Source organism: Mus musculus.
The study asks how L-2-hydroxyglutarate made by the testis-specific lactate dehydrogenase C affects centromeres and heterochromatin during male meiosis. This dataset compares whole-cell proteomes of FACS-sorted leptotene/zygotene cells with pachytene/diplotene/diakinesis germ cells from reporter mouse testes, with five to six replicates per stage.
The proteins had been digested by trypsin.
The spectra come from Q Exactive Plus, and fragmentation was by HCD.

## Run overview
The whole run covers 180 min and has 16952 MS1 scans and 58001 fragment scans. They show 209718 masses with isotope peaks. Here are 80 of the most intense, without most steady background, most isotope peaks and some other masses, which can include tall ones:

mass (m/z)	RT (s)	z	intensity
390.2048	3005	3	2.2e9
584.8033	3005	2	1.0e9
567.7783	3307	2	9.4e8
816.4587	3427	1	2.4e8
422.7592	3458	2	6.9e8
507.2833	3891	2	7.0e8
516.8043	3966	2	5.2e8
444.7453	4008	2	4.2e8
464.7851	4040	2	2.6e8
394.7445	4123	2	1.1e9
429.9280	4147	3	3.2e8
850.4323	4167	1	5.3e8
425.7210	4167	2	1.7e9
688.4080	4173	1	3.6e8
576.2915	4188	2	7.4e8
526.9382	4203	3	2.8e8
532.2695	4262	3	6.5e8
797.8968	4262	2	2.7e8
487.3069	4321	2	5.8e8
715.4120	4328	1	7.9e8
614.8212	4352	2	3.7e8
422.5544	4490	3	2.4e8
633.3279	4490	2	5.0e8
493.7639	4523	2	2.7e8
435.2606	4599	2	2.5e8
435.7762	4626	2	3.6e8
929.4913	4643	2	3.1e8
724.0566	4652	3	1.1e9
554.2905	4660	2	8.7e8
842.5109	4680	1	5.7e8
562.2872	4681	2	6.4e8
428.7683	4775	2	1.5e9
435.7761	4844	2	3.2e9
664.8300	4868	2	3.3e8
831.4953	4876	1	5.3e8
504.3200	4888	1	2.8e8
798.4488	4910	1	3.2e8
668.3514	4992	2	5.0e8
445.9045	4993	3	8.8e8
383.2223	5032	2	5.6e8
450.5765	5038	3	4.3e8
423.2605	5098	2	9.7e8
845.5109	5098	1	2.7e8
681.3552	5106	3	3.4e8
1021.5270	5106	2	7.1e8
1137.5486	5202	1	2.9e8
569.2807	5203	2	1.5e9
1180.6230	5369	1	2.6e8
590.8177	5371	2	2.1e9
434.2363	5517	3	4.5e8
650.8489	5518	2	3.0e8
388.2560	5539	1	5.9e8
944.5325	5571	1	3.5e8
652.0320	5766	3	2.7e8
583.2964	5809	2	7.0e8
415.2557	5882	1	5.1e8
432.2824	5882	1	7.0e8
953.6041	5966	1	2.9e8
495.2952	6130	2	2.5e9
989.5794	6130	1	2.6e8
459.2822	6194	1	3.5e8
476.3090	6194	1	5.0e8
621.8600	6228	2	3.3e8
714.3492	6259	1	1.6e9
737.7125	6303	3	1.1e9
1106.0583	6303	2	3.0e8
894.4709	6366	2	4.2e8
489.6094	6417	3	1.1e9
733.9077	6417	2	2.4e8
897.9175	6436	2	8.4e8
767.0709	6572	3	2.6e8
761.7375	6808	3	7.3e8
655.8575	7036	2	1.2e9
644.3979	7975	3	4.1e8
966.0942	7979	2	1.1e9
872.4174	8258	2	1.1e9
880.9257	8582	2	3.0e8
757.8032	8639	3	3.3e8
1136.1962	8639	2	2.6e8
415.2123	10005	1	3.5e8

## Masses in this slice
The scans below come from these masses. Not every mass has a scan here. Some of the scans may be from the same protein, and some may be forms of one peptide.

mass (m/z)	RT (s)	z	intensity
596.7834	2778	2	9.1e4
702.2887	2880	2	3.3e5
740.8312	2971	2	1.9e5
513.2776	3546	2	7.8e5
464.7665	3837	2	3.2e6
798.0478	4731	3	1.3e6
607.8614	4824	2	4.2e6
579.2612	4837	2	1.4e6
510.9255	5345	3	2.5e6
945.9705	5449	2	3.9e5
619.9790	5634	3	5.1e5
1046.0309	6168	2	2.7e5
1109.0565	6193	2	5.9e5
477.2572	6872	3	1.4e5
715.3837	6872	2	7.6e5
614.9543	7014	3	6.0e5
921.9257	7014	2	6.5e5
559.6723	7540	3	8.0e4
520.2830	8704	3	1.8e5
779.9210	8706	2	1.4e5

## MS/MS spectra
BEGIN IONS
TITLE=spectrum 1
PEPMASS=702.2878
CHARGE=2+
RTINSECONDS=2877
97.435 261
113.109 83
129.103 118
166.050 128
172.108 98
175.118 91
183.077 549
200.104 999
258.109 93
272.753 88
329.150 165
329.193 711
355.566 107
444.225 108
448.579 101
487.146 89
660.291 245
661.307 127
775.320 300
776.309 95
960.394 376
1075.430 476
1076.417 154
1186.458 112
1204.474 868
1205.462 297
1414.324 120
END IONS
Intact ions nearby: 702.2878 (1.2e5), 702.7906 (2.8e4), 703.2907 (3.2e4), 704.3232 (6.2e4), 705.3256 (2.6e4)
Top hit: AQEDGQDSEDGPR
Posterior probability: 99%
Peak assignments: a2 172.108, y1 175.118, b2-NH3 183.077, b2 200.104, int. QE 258.109, b3 329.150, y3 329.193, y4 444.225, y6 660.291, y7 775.320, y9 960.394, y10 1075.430, y11-H2O 1186.458, y11 1204.474

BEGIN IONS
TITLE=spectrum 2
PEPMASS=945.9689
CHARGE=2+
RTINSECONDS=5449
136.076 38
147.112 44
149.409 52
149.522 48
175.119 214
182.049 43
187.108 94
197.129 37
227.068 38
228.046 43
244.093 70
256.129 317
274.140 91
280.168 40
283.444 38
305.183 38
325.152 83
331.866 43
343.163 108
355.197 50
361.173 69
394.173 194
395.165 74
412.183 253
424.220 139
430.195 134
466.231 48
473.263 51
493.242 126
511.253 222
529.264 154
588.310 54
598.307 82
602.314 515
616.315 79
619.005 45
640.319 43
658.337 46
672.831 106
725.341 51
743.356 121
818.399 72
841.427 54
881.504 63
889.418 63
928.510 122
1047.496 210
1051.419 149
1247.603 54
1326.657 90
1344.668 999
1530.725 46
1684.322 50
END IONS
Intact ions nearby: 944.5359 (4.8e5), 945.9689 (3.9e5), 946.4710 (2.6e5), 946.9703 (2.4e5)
Top hit: SSVSSVPSLGTATDPEASAK
Posterior probability: 99%
Peak assignments: y1 147.112, int. SV 187.108, int. VP 197.129, b3-H2O 256.129, b3 274.140, y3 305.183, b4-H2O 343.163, int. PSLG 355.197, b4 361.173, b5-H2O 430.195, b6-H2O 529.264, y6 602.314, y14++ 672.831, y8 818.399, y9 889.418, y11 1047.496, y13 1247.603, y14-H2O 1326.657, y14 1344.668

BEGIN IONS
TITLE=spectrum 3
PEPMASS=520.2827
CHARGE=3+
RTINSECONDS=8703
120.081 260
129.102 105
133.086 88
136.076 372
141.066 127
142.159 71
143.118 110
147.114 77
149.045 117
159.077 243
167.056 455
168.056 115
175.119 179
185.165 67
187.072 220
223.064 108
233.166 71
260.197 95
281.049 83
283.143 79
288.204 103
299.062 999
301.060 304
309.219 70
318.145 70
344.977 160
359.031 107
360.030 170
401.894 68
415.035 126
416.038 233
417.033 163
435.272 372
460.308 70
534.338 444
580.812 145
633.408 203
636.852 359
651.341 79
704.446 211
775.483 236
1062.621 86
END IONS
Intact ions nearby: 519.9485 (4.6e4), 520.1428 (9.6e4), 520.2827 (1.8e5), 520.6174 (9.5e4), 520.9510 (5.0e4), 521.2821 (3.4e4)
Top hit: ADYFSTVAAVVFLR
Posterior probability: 99%
Peak assignments: F immonium 120.081, Y immonium 136.076, a2 159.077, y1 175.119, b2 187.072, y2 288.204, y3 435.272, y4 534.338, y5 633.408, y6 704.446, y7 775.483

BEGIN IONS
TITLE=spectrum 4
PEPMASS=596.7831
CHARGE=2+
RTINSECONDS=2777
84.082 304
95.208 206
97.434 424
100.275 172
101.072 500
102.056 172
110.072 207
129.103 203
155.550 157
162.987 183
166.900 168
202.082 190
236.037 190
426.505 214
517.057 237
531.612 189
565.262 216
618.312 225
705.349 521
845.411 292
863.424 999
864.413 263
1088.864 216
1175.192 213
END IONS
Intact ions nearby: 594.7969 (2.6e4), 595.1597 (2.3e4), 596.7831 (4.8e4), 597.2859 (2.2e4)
Top hit: NSQGTSAEGSVR
Posterior probability: 90%
Peak assignments: Q immonium 101.072, E immonium 102.056, b2 202.082, y6 618.312, y7 705.349, y9-H2O 845.411, y9 863.424

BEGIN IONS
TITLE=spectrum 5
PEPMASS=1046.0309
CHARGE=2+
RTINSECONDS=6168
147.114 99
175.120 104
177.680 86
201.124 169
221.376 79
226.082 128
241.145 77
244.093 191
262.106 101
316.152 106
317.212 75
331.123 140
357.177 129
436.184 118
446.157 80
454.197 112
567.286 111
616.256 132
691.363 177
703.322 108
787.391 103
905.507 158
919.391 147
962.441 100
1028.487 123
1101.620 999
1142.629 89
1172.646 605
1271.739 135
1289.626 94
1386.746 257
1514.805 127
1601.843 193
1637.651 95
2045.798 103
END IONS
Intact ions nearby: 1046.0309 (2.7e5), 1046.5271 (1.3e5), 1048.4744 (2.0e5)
Top hit: SSSLDSGADVAPVTLGDTTAVK
Posterior probability: 99%
Peak assignments: y1 147.114, int. SL 201.124, b3-H2O 244.093, b3 262.106, int. SLD 316.152, y3 317.212, int. DSGA 331.123, b4-H2O 357.177, b7-H2O 616.256, y7 691.363, y9 905.507, b10 919.391, y11 1101.620, y12 1172.646, y13 1271.739, y14 1386.746, y16 1514.805, y17 1601.843

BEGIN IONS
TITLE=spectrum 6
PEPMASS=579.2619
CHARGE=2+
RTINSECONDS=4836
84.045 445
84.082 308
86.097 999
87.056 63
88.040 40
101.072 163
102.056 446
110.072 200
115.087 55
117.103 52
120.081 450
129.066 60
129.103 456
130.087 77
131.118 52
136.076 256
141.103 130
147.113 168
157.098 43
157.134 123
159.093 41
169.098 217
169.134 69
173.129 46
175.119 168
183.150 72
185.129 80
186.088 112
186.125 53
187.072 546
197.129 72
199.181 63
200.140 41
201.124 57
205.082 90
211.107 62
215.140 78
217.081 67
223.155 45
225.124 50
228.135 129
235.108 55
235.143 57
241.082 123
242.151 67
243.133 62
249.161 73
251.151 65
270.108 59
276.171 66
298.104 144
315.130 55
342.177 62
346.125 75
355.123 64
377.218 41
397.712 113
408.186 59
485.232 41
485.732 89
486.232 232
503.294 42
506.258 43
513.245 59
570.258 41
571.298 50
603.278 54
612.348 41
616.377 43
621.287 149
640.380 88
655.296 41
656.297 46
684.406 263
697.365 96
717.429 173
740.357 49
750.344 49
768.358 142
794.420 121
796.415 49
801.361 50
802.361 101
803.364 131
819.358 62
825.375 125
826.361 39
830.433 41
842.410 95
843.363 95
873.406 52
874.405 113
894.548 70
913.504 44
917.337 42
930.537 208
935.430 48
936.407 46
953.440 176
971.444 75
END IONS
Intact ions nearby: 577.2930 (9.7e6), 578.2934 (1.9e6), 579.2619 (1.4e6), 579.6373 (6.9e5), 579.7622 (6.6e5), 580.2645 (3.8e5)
Top hit: KFTEDFGQEG
Posterior probability: 99%
Peak assignments: E-H2O immonium 84.045, K-NH3 immonium 84.082, D immonium 88.040, Q immonium 101.072, E immonium 102.056, F immonium 120.081, y2-H2O 187.072, y2 205.082, b2 276.171, y3-H2O 315.130, b3 377.218, b4 506.258, p-H2O++ 570.258, b5-H2O 603.278, b5 621.287, a6 740.357, b6-H2O 750.344, b6 768.358, b7 825.375, b8-H2O 935.430, b8-NH3 936.407, b8 953.440

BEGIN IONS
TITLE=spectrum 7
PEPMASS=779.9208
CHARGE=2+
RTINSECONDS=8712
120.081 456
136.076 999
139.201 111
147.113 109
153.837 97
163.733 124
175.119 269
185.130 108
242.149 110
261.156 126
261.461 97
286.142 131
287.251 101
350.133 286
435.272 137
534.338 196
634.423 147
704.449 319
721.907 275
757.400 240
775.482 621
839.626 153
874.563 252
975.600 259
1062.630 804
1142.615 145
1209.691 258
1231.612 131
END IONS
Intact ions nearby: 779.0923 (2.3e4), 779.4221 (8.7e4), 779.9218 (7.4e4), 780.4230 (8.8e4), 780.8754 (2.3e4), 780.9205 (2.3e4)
The same neutral mass as scan 3, in a different charge state and at about the same time. Shared peaks include that scan's y1, y3, y4, y6 and y7.
Top hit: ADYFSTVAAVVFLR
Posterior probability: 99%
Peak assignments: F immonium 120.081, Y immonium 136.076, y1 175.119, int. VAA 242.149, b3 350.133, y3 435.272, y4 534.338, y6 704.449, y7 775.482, y8 874.563, y9 975.600, y10 1062.630, y11 1209.691

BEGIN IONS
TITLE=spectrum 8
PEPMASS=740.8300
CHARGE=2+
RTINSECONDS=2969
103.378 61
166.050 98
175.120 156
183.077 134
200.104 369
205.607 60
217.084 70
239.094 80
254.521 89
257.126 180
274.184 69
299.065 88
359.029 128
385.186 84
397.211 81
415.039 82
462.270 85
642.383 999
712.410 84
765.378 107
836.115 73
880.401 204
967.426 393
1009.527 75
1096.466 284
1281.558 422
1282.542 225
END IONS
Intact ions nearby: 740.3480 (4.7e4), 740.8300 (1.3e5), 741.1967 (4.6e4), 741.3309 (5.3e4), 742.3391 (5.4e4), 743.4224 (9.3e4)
Top hit: AQGQESDSSETSVR
Posterior probability: 99%
Peak assignments: y1 175.120, b2-NH3 183.077, b2 200.104, int. ES 217.084, b3 257.126, y2 274.184, b4 385.186, y4 462.270, y7 765.378, y8 880.401, y9 967.426, y10 1096.466, y12 1281.558

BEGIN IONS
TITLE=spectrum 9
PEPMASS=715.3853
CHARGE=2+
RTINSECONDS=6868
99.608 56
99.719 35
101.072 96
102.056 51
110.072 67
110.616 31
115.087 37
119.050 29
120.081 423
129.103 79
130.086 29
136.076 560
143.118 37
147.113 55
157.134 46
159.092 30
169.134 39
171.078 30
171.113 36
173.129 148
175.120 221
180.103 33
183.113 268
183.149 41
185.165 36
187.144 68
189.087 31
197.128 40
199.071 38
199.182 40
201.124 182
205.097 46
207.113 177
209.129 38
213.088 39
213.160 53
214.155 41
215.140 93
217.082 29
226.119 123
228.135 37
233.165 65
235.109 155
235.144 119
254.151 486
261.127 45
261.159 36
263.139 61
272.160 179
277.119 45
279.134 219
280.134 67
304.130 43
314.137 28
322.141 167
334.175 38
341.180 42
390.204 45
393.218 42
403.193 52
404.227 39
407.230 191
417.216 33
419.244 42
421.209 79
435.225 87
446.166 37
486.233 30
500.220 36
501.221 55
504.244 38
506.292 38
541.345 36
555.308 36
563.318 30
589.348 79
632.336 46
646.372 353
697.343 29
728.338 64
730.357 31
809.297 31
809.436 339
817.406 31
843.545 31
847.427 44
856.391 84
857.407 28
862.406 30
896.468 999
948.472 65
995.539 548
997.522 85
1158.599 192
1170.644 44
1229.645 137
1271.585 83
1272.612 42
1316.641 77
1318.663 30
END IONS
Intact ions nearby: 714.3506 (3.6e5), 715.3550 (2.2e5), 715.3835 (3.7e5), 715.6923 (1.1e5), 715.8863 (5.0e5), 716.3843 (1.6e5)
Top hit: LSAYVSYGGLLMR
Posterior probability: 99%
Peak assignments: Y immonium 136.076, int. GL-CO 143.118, int. GL 171.113, a2 173.129, y1 175.120, b2-H2O 183.113, b2 201.124, int. AY-CO 207.113, int. GGL 228.135, int. AY 235.109, int. YV-CO 235.144, b3-H2O 254.151, int. YV 263.139, b3 272.160, int. SAY-H2O 304.130, int. SAY 322.141, int. AYV 334.175, a4 407.230, b4-H2O 417.216, y3 419.244, int. SAYV 421.209, b4 435.225, y5 589.348, y6 646.372, y7 809.436, y8 896.468, y9 995.539, y10 1158.599, y11 1229.645

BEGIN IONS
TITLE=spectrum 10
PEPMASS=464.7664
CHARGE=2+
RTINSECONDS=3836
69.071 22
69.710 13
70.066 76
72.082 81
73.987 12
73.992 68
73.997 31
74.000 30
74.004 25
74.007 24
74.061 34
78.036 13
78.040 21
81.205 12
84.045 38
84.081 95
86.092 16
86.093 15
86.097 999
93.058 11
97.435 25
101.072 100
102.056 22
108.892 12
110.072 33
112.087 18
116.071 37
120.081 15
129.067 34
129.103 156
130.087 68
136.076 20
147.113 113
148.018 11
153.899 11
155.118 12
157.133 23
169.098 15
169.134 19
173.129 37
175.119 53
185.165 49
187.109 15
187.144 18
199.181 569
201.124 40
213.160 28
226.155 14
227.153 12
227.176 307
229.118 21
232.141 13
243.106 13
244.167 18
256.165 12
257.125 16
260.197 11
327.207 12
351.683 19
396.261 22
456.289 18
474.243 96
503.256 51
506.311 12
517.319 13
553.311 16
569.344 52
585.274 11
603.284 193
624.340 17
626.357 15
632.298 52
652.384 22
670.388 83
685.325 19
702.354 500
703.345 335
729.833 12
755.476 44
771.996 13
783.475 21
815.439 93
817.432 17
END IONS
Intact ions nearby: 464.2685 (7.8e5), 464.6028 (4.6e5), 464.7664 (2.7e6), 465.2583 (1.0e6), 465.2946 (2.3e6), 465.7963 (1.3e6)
Top hit: ILVENQGR
Posterior probability: 99%
Peak assignments: V immonium 72.082, E-H2O immonium 84.045, L/I immonium 86.097, Q immonium 101.072, E immonium 102.056, R-NH3 immonium 112.087, y1 175.119, int. LV-CO 185.165, a2 199.181, int. VE-CO 201.124, int. LV 213.160, b2 227.176, int. VE 229.118, y2 232.141, y6++ 351.683, y4 474.243, y5-H2O 585.274, y5 603.284, y6-NH3 685.325, y6 702.354, y7 815.439

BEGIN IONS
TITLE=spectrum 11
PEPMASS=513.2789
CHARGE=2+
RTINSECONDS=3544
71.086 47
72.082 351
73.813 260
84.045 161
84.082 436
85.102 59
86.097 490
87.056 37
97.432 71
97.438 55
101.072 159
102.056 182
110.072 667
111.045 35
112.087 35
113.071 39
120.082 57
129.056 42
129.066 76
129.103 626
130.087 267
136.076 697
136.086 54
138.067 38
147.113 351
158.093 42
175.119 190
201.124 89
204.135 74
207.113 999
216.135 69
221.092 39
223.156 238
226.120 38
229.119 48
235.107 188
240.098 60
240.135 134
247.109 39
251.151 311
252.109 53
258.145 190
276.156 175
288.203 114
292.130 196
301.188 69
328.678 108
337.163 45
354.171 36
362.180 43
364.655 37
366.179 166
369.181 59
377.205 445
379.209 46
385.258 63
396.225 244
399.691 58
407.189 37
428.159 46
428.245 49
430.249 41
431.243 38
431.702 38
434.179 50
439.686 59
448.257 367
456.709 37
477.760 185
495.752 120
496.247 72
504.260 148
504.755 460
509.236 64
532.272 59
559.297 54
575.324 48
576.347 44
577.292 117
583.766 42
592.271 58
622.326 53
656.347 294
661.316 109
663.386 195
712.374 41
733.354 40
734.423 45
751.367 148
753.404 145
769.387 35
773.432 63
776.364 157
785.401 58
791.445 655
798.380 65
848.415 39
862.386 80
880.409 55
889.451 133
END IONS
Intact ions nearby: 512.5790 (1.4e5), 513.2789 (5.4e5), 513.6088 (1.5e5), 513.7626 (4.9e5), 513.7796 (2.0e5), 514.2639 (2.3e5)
Top hit: AYGASKPFGK
Posterior probability: 99%
Peak assignments: K-NH3 immonium 84.082, F immonium 120.082, y1-H2O 129.103, y1-NH3 130.087, Y immonium 136.076, y1 147.113, y2 204.135, a2 207.113, b2 235.107, b3 292.130, y8++ 396.225, y4-H2O 430.249, y4 448.257, y9++ 477.760, y5 576.347, y6 663.386, y7 734.423, y8-H2O 773.432, y8 791.445

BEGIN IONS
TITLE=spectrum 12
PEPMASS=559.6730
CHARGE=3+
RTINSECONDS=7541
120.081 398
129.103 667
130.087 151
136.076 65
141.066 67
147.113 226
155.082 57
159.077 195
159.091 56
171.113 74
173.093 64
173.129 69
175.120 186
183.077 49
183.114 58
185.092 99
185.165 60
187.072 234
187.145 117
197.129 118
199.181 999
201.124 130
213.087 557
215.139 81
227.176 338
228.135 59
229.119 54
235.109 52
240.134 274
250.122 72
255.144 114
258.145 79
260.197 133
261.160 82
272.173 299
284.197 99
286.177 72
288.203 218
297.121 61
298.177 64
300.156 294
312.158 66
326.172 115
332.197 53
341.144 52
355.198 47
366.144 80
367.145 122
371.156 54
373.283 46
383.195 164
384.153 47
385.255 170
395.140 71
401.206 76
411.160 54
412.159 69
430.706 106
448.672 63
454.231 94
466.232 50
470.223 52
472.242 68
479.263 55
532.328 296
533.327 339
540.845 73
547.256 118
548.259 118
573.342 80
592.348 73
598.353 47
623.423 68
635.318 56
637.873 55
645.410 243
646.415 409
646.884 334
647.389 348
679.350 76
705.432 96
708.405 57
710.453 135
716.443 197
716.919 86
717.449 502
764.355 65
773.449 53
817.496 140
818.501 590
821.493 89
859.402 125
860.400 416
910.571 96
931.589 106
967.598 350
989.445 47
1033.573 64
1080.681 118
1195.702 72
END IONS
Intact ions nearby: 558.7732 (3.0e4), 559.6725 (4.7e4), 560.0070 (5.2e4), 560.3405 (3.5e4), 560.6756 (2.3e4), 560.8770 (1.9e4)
Top hit: LLGTPDIGSISHLLIK
Posterior probability: 99%
Peak assignments: y1-H2O 129.103, y1-NH3 130.087, y1 147.113, y3++ 187.145, a2 199.181, b2 227.176, int. IGS-H2O 240.134, int. IGS 258.145, y2 260.197, b3 284.197, int. PDI 326.172, int. GTPD 371.156, y3 373.283, int. PDIG 383.195, int. PDIGS 470.223, y10-NH3++ 532.328, y10++ 540.845, y11++ 598.353, y5 623.423, y12-H2O++ 637.873, y12++ 646.884, y12++ isotope 647.389, y6 710.453, y14-H2O++ 716.919, y15-H2O++ 773.449, y8 910.571, y9 967.598, y10 1080.681, y11 1195.702

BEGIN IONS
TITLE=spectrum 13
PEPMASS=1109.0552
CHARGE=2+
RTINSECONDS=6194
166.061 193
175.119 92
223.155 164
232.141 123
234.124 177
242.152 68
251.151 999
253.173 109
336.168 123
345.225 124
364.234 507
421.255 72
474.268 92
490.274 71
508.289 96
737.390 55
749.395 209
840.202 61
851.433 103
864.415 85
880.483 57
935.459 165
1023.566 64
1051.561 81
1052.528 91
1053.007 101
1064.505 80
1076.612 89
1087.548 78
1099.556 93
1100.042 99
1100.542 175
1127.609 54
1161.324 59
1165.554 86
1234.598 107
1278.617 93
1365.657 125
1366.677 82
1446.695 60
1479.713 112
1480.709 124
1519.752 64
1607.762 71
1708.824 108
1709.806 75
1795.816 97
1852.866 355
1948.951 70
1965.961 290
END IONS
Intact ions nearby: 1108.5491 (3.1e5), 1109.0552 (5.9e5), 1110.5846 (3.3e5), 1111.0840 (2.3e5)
Top hit: LHLGSTQNSLTEADFQELGR selected as M+1
Posterior probability: 90%
Peak assignments: y1 175.119, a2 223.155, y2 232.141, b2 251.151, y3 345.225, b3 364.234, b4 421.255, y4 474.268, b5-H2O 490.274, b5 508.289, b7 737.390, y6 749.395, b8 851.433, y7 864.415, y8 935.459, b10 1051.561, y9 1064.505, p-H2O++ 1099.556, p-NH3++ 1100.042, p-NH3++ isotope 1100.542, y10 1165.554, y11 1278.617, y12 1365.657, y13 1479.713, y13 isotope 1480.709, y14 1607.762, y15 1708.824, y16 1795.816, y17 1852.866, y18-NH3 1948.951, y18 1965.961

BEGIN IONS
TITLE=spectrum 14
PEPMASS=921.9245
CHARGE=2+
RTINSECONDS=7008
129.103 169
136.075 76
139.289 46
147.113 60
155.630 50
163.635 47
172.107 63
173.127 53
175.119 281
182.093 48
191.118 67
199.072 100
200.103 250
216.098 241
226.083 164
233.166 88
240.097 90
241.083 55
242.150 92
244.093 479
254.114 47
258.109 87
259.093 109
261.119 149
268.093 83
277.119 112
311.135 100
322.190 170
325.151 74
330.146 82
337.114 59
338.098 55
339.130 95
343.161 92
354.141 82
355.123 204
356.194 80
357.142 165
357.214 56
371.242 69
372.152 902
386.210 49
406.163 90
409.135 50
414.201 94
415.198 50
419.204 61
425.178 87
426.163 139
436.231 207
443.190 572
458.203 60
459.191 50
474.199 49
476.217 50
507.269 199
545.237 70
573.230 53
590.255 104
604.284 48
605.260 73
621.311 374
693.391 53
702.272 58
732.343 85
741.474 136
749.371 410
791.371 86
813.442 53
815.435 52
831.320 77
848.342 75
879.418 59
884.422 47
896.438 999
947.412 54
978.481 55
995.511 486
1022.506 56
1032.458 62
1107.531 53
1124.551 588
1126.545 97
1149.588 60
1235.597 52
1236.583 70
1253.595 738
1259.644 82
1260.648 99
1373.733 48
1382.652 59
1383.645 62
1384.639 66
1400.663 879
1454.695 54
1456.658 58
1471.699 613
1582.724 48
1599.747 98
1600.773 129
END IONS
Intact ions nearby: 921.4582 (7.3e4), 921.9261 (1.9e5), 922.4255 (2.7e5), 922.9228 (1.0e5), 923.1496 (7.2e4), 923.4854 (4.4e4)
Top hit: NEQAFEEVFQNANFR
Posterior probability: 99%
Peak assignments: int. QA-CO 172.107, y1 175.119, int. QA 200.103, a2 216.098, b2-H2O 226.083, int. EQ-H2O 240.097, int. EE-H2O 241.083, b2 244.093, int. EQ 258.109, int. EE 259.093, int. FE 277.119, y2 322.190, b3-H2O 354.141, b3-NH3 355.123, b3 372.152, int. FEE 406.163, y3-NH3 419.204, b4-H2O 425.178, b4-NH3 426.163, y3 436.231, b4 443.190, int. EQAF 476.217, y4 507.269, b5-NH3 573.230, b5 590.255, y5-NH3 604.284, y5 621.311, b6-NH3 702.272, y6-NH3 732.343, y6 749.371, y13-H2O++ 791.371, b7-NH3 831.320, b7 848.342, y7-NH3 879.418, y7 896.438, b8 947.412, y8-NH3 978.481, y8 995.511, y9-NH3 1107.531, y9 1124.551, y10 1253.595, y11-H2O 1382.652, y11-NH3 1383.645, y11-NH3 isotope 1384.639, y11 1400.663, y12 1471.699, y13-NH3 1582.724, y13 1599.747

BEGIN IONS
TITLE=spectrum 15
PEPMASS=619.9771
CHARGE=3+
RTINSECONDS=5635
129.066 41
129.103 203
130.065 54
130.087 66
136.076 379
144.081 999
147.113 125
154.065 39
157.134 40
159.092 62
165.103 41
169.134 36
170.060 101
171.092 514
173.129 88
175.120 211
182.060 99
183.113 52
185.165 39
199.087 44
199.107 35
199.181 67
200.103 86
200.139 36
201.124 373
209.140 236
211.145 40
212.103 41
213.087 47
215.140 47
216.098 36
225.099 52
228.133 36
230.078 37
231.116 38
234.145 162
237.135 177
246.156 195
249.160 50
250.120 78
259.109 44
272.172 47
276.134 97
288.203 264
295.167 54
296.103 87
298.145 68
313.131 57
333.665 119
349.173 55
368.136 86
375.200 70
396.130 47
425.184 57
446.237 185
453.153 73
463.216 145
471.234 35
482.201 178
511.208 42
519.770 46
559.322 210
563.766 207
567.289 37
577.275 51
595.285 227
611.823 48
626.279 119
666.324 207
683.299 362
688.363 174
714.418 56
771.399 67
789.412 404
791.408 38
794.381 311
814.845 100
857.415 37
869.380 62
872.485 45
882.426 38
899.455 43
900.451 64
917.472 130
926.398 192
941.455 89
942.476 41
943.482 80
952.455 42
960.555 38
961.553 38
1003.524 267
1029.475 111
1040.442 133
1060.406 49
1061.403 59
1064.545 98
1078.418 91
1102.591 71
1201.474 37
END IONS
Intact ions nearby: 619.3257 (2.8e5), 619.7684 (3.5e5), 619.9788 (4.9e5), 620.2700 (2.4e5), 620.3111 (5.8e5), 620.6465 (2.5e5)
Top hit: HSQEIAQFQTELAEAR
Posterior probability: 99%
Peak assignments: y1 175.120, b2 225.099, y2 246.156, b5++ 298.145, b6++ 333.665, y3 375.200, y4 446.237, b8++ 471.234, b4 482.201, y5 559.322, a5 567.289, b5-H2O 577.275, b5 595.285, b6 666.324, y6 688.363, y7-H2O 771.399, y7 789.412, b7 794.381, y8-H2O 899.455, y8-NH3 900.451, y8 917.472, b8 941.455, y9 1064.545

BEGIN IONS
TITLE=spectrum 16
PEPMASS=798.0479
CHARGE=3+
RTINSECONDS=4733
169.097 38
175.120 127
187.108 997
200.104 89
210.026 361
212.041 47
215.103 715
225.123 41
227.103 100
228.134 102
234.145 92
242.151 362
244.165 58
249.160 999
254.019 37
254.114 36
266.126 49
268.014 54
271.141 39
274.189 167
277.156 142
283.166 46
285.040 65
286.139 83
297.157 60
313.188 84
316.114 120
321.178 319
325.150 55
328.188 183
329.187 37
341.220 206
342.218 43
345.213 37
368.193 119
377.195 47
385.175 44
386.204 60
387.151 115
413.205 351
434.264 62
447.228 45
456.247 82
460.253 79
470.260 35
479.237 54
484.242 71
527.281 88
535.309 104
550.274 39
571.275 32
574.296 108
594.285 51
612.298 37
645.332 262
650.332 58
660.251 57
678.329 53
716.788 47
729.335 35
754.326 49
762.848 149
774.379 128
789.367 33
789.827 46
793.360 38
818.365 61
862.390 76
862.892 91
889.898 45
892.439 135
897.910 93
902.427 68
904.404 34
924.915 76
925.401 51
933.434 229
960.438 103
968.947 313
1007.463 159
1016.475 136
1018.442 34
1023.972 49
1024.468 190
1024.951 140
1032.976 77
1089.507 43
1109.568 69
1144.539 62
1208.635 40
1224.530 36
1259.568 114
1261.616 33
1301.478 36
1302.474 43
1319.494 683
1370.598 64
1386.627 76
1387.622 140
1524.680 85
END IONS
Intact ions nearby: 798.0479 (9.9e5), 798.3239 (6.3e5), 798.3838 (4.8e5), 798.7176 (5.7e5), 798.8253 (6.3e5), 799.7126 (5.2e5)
Top hit: DVLQAAAAQHQDQNQEANGEVR
Posterior probability: 99%
Peak assignments: y1 175.120, a2 187.108, int. QA 200.104, b2 215.103, int. LQ 242.151, int. QH 266.126, int. QAA 271.141, y2 274.189, int. GEV 286.139, int. LQA 313.188, b3 328.188, int. VLQ 341.220, y3-NH3 386.204, b4 456.247, y4 460.253, b5 527.281, y5 574.296, y6 645.332, y13-NH3++ 754.326, y13++ 762.848, y7 774.379, y14-NH3++ 818.365, y15++ 862.390, y15++ isotope 862.892, y16++ 897.910, y8 902.427, y17-NH3++ 924.915, y17++ 933.434, y18-NH3++ 960.438, y18++ 968.947, y9 1016.475, y19-H2O++ 1023.972, y19-NH3++ 1024.468, y19++ 1032.976, y20++ 1089.507, y10 1144.539, y11 1259.568, y12-NH3 1370.598, y12 1387.622, y13 1524.680

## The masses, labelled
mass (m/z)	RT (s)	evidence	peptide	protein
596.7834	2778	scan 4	NSQGTSAEGSVR	Golga3
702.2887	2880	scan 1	AQEDGQDSEDGPR	Hdgfl2
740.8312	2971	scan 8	AQGQESDSSETSVR	Kmt2a
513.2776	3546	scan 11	AYGASKPFGK	Rpa1
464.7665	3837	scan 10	ILVENQGR	Glb1l3
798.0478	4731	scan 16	DVLQAAAAQHQDQNQEANGEVR	Golga3
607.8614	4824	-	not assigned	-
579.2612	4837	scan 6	KFTEDFGQEG	Vps4b
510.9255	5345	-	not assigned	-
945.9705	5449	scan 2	SSVSSVPSLGTATDPEASAK	Kmt2a
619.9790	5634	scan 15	HSQEIAQFQTELAEAR	Golga3
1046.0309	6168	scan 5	SSSLDSGADVAPVTLGDTTAVK	Kmt2a
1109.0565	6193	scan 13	LHLGSTQNSLTEADFQELGR selected as M+1	-
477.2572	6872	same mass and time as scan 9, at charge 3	LSAYVSYGGLLMR	Polr2h
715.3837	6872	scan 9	LSAYVSYGGLLMR	Polr2h
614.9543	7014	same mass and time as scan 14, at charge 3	NEQAFEEVFQNANFR	Rpa1
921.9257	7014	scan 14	NEQAFEEVFQNANFR	Rpa1
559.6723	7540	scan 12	LLGTPDIGSISHLLIK	Kmt2a
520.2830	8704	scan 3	ADYFSTVAAVVFLR	Rpa1
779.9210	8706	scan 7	ADYFSTVAAVVFLR	Rpa1

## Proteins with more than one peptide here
- Scans 2, 5, 8 and 12: 4 peptides of Histone-lysine N-methyltransferase 2A (Kmt2a, P55200). These scans cover residues 933-954, 1048-1061, 2223-2242 and 3366-3381 of its 3966 residues.
- Scans 3, 7, 11 and 14: 3 peptides of Replication protein A 70 kDa DNA-binding subunit (Rpa1, Q8VEE4). These scans cover residues 167-176, 468-481 and 563-577 of its 623 residues.
- Scans 4, 15 and 16: 3 peptides of Golgin subfamily A member 3 (Golga3, P55937). These scans cover residues 106-117, 359-380 and 1243-1258 of its 1487 residues.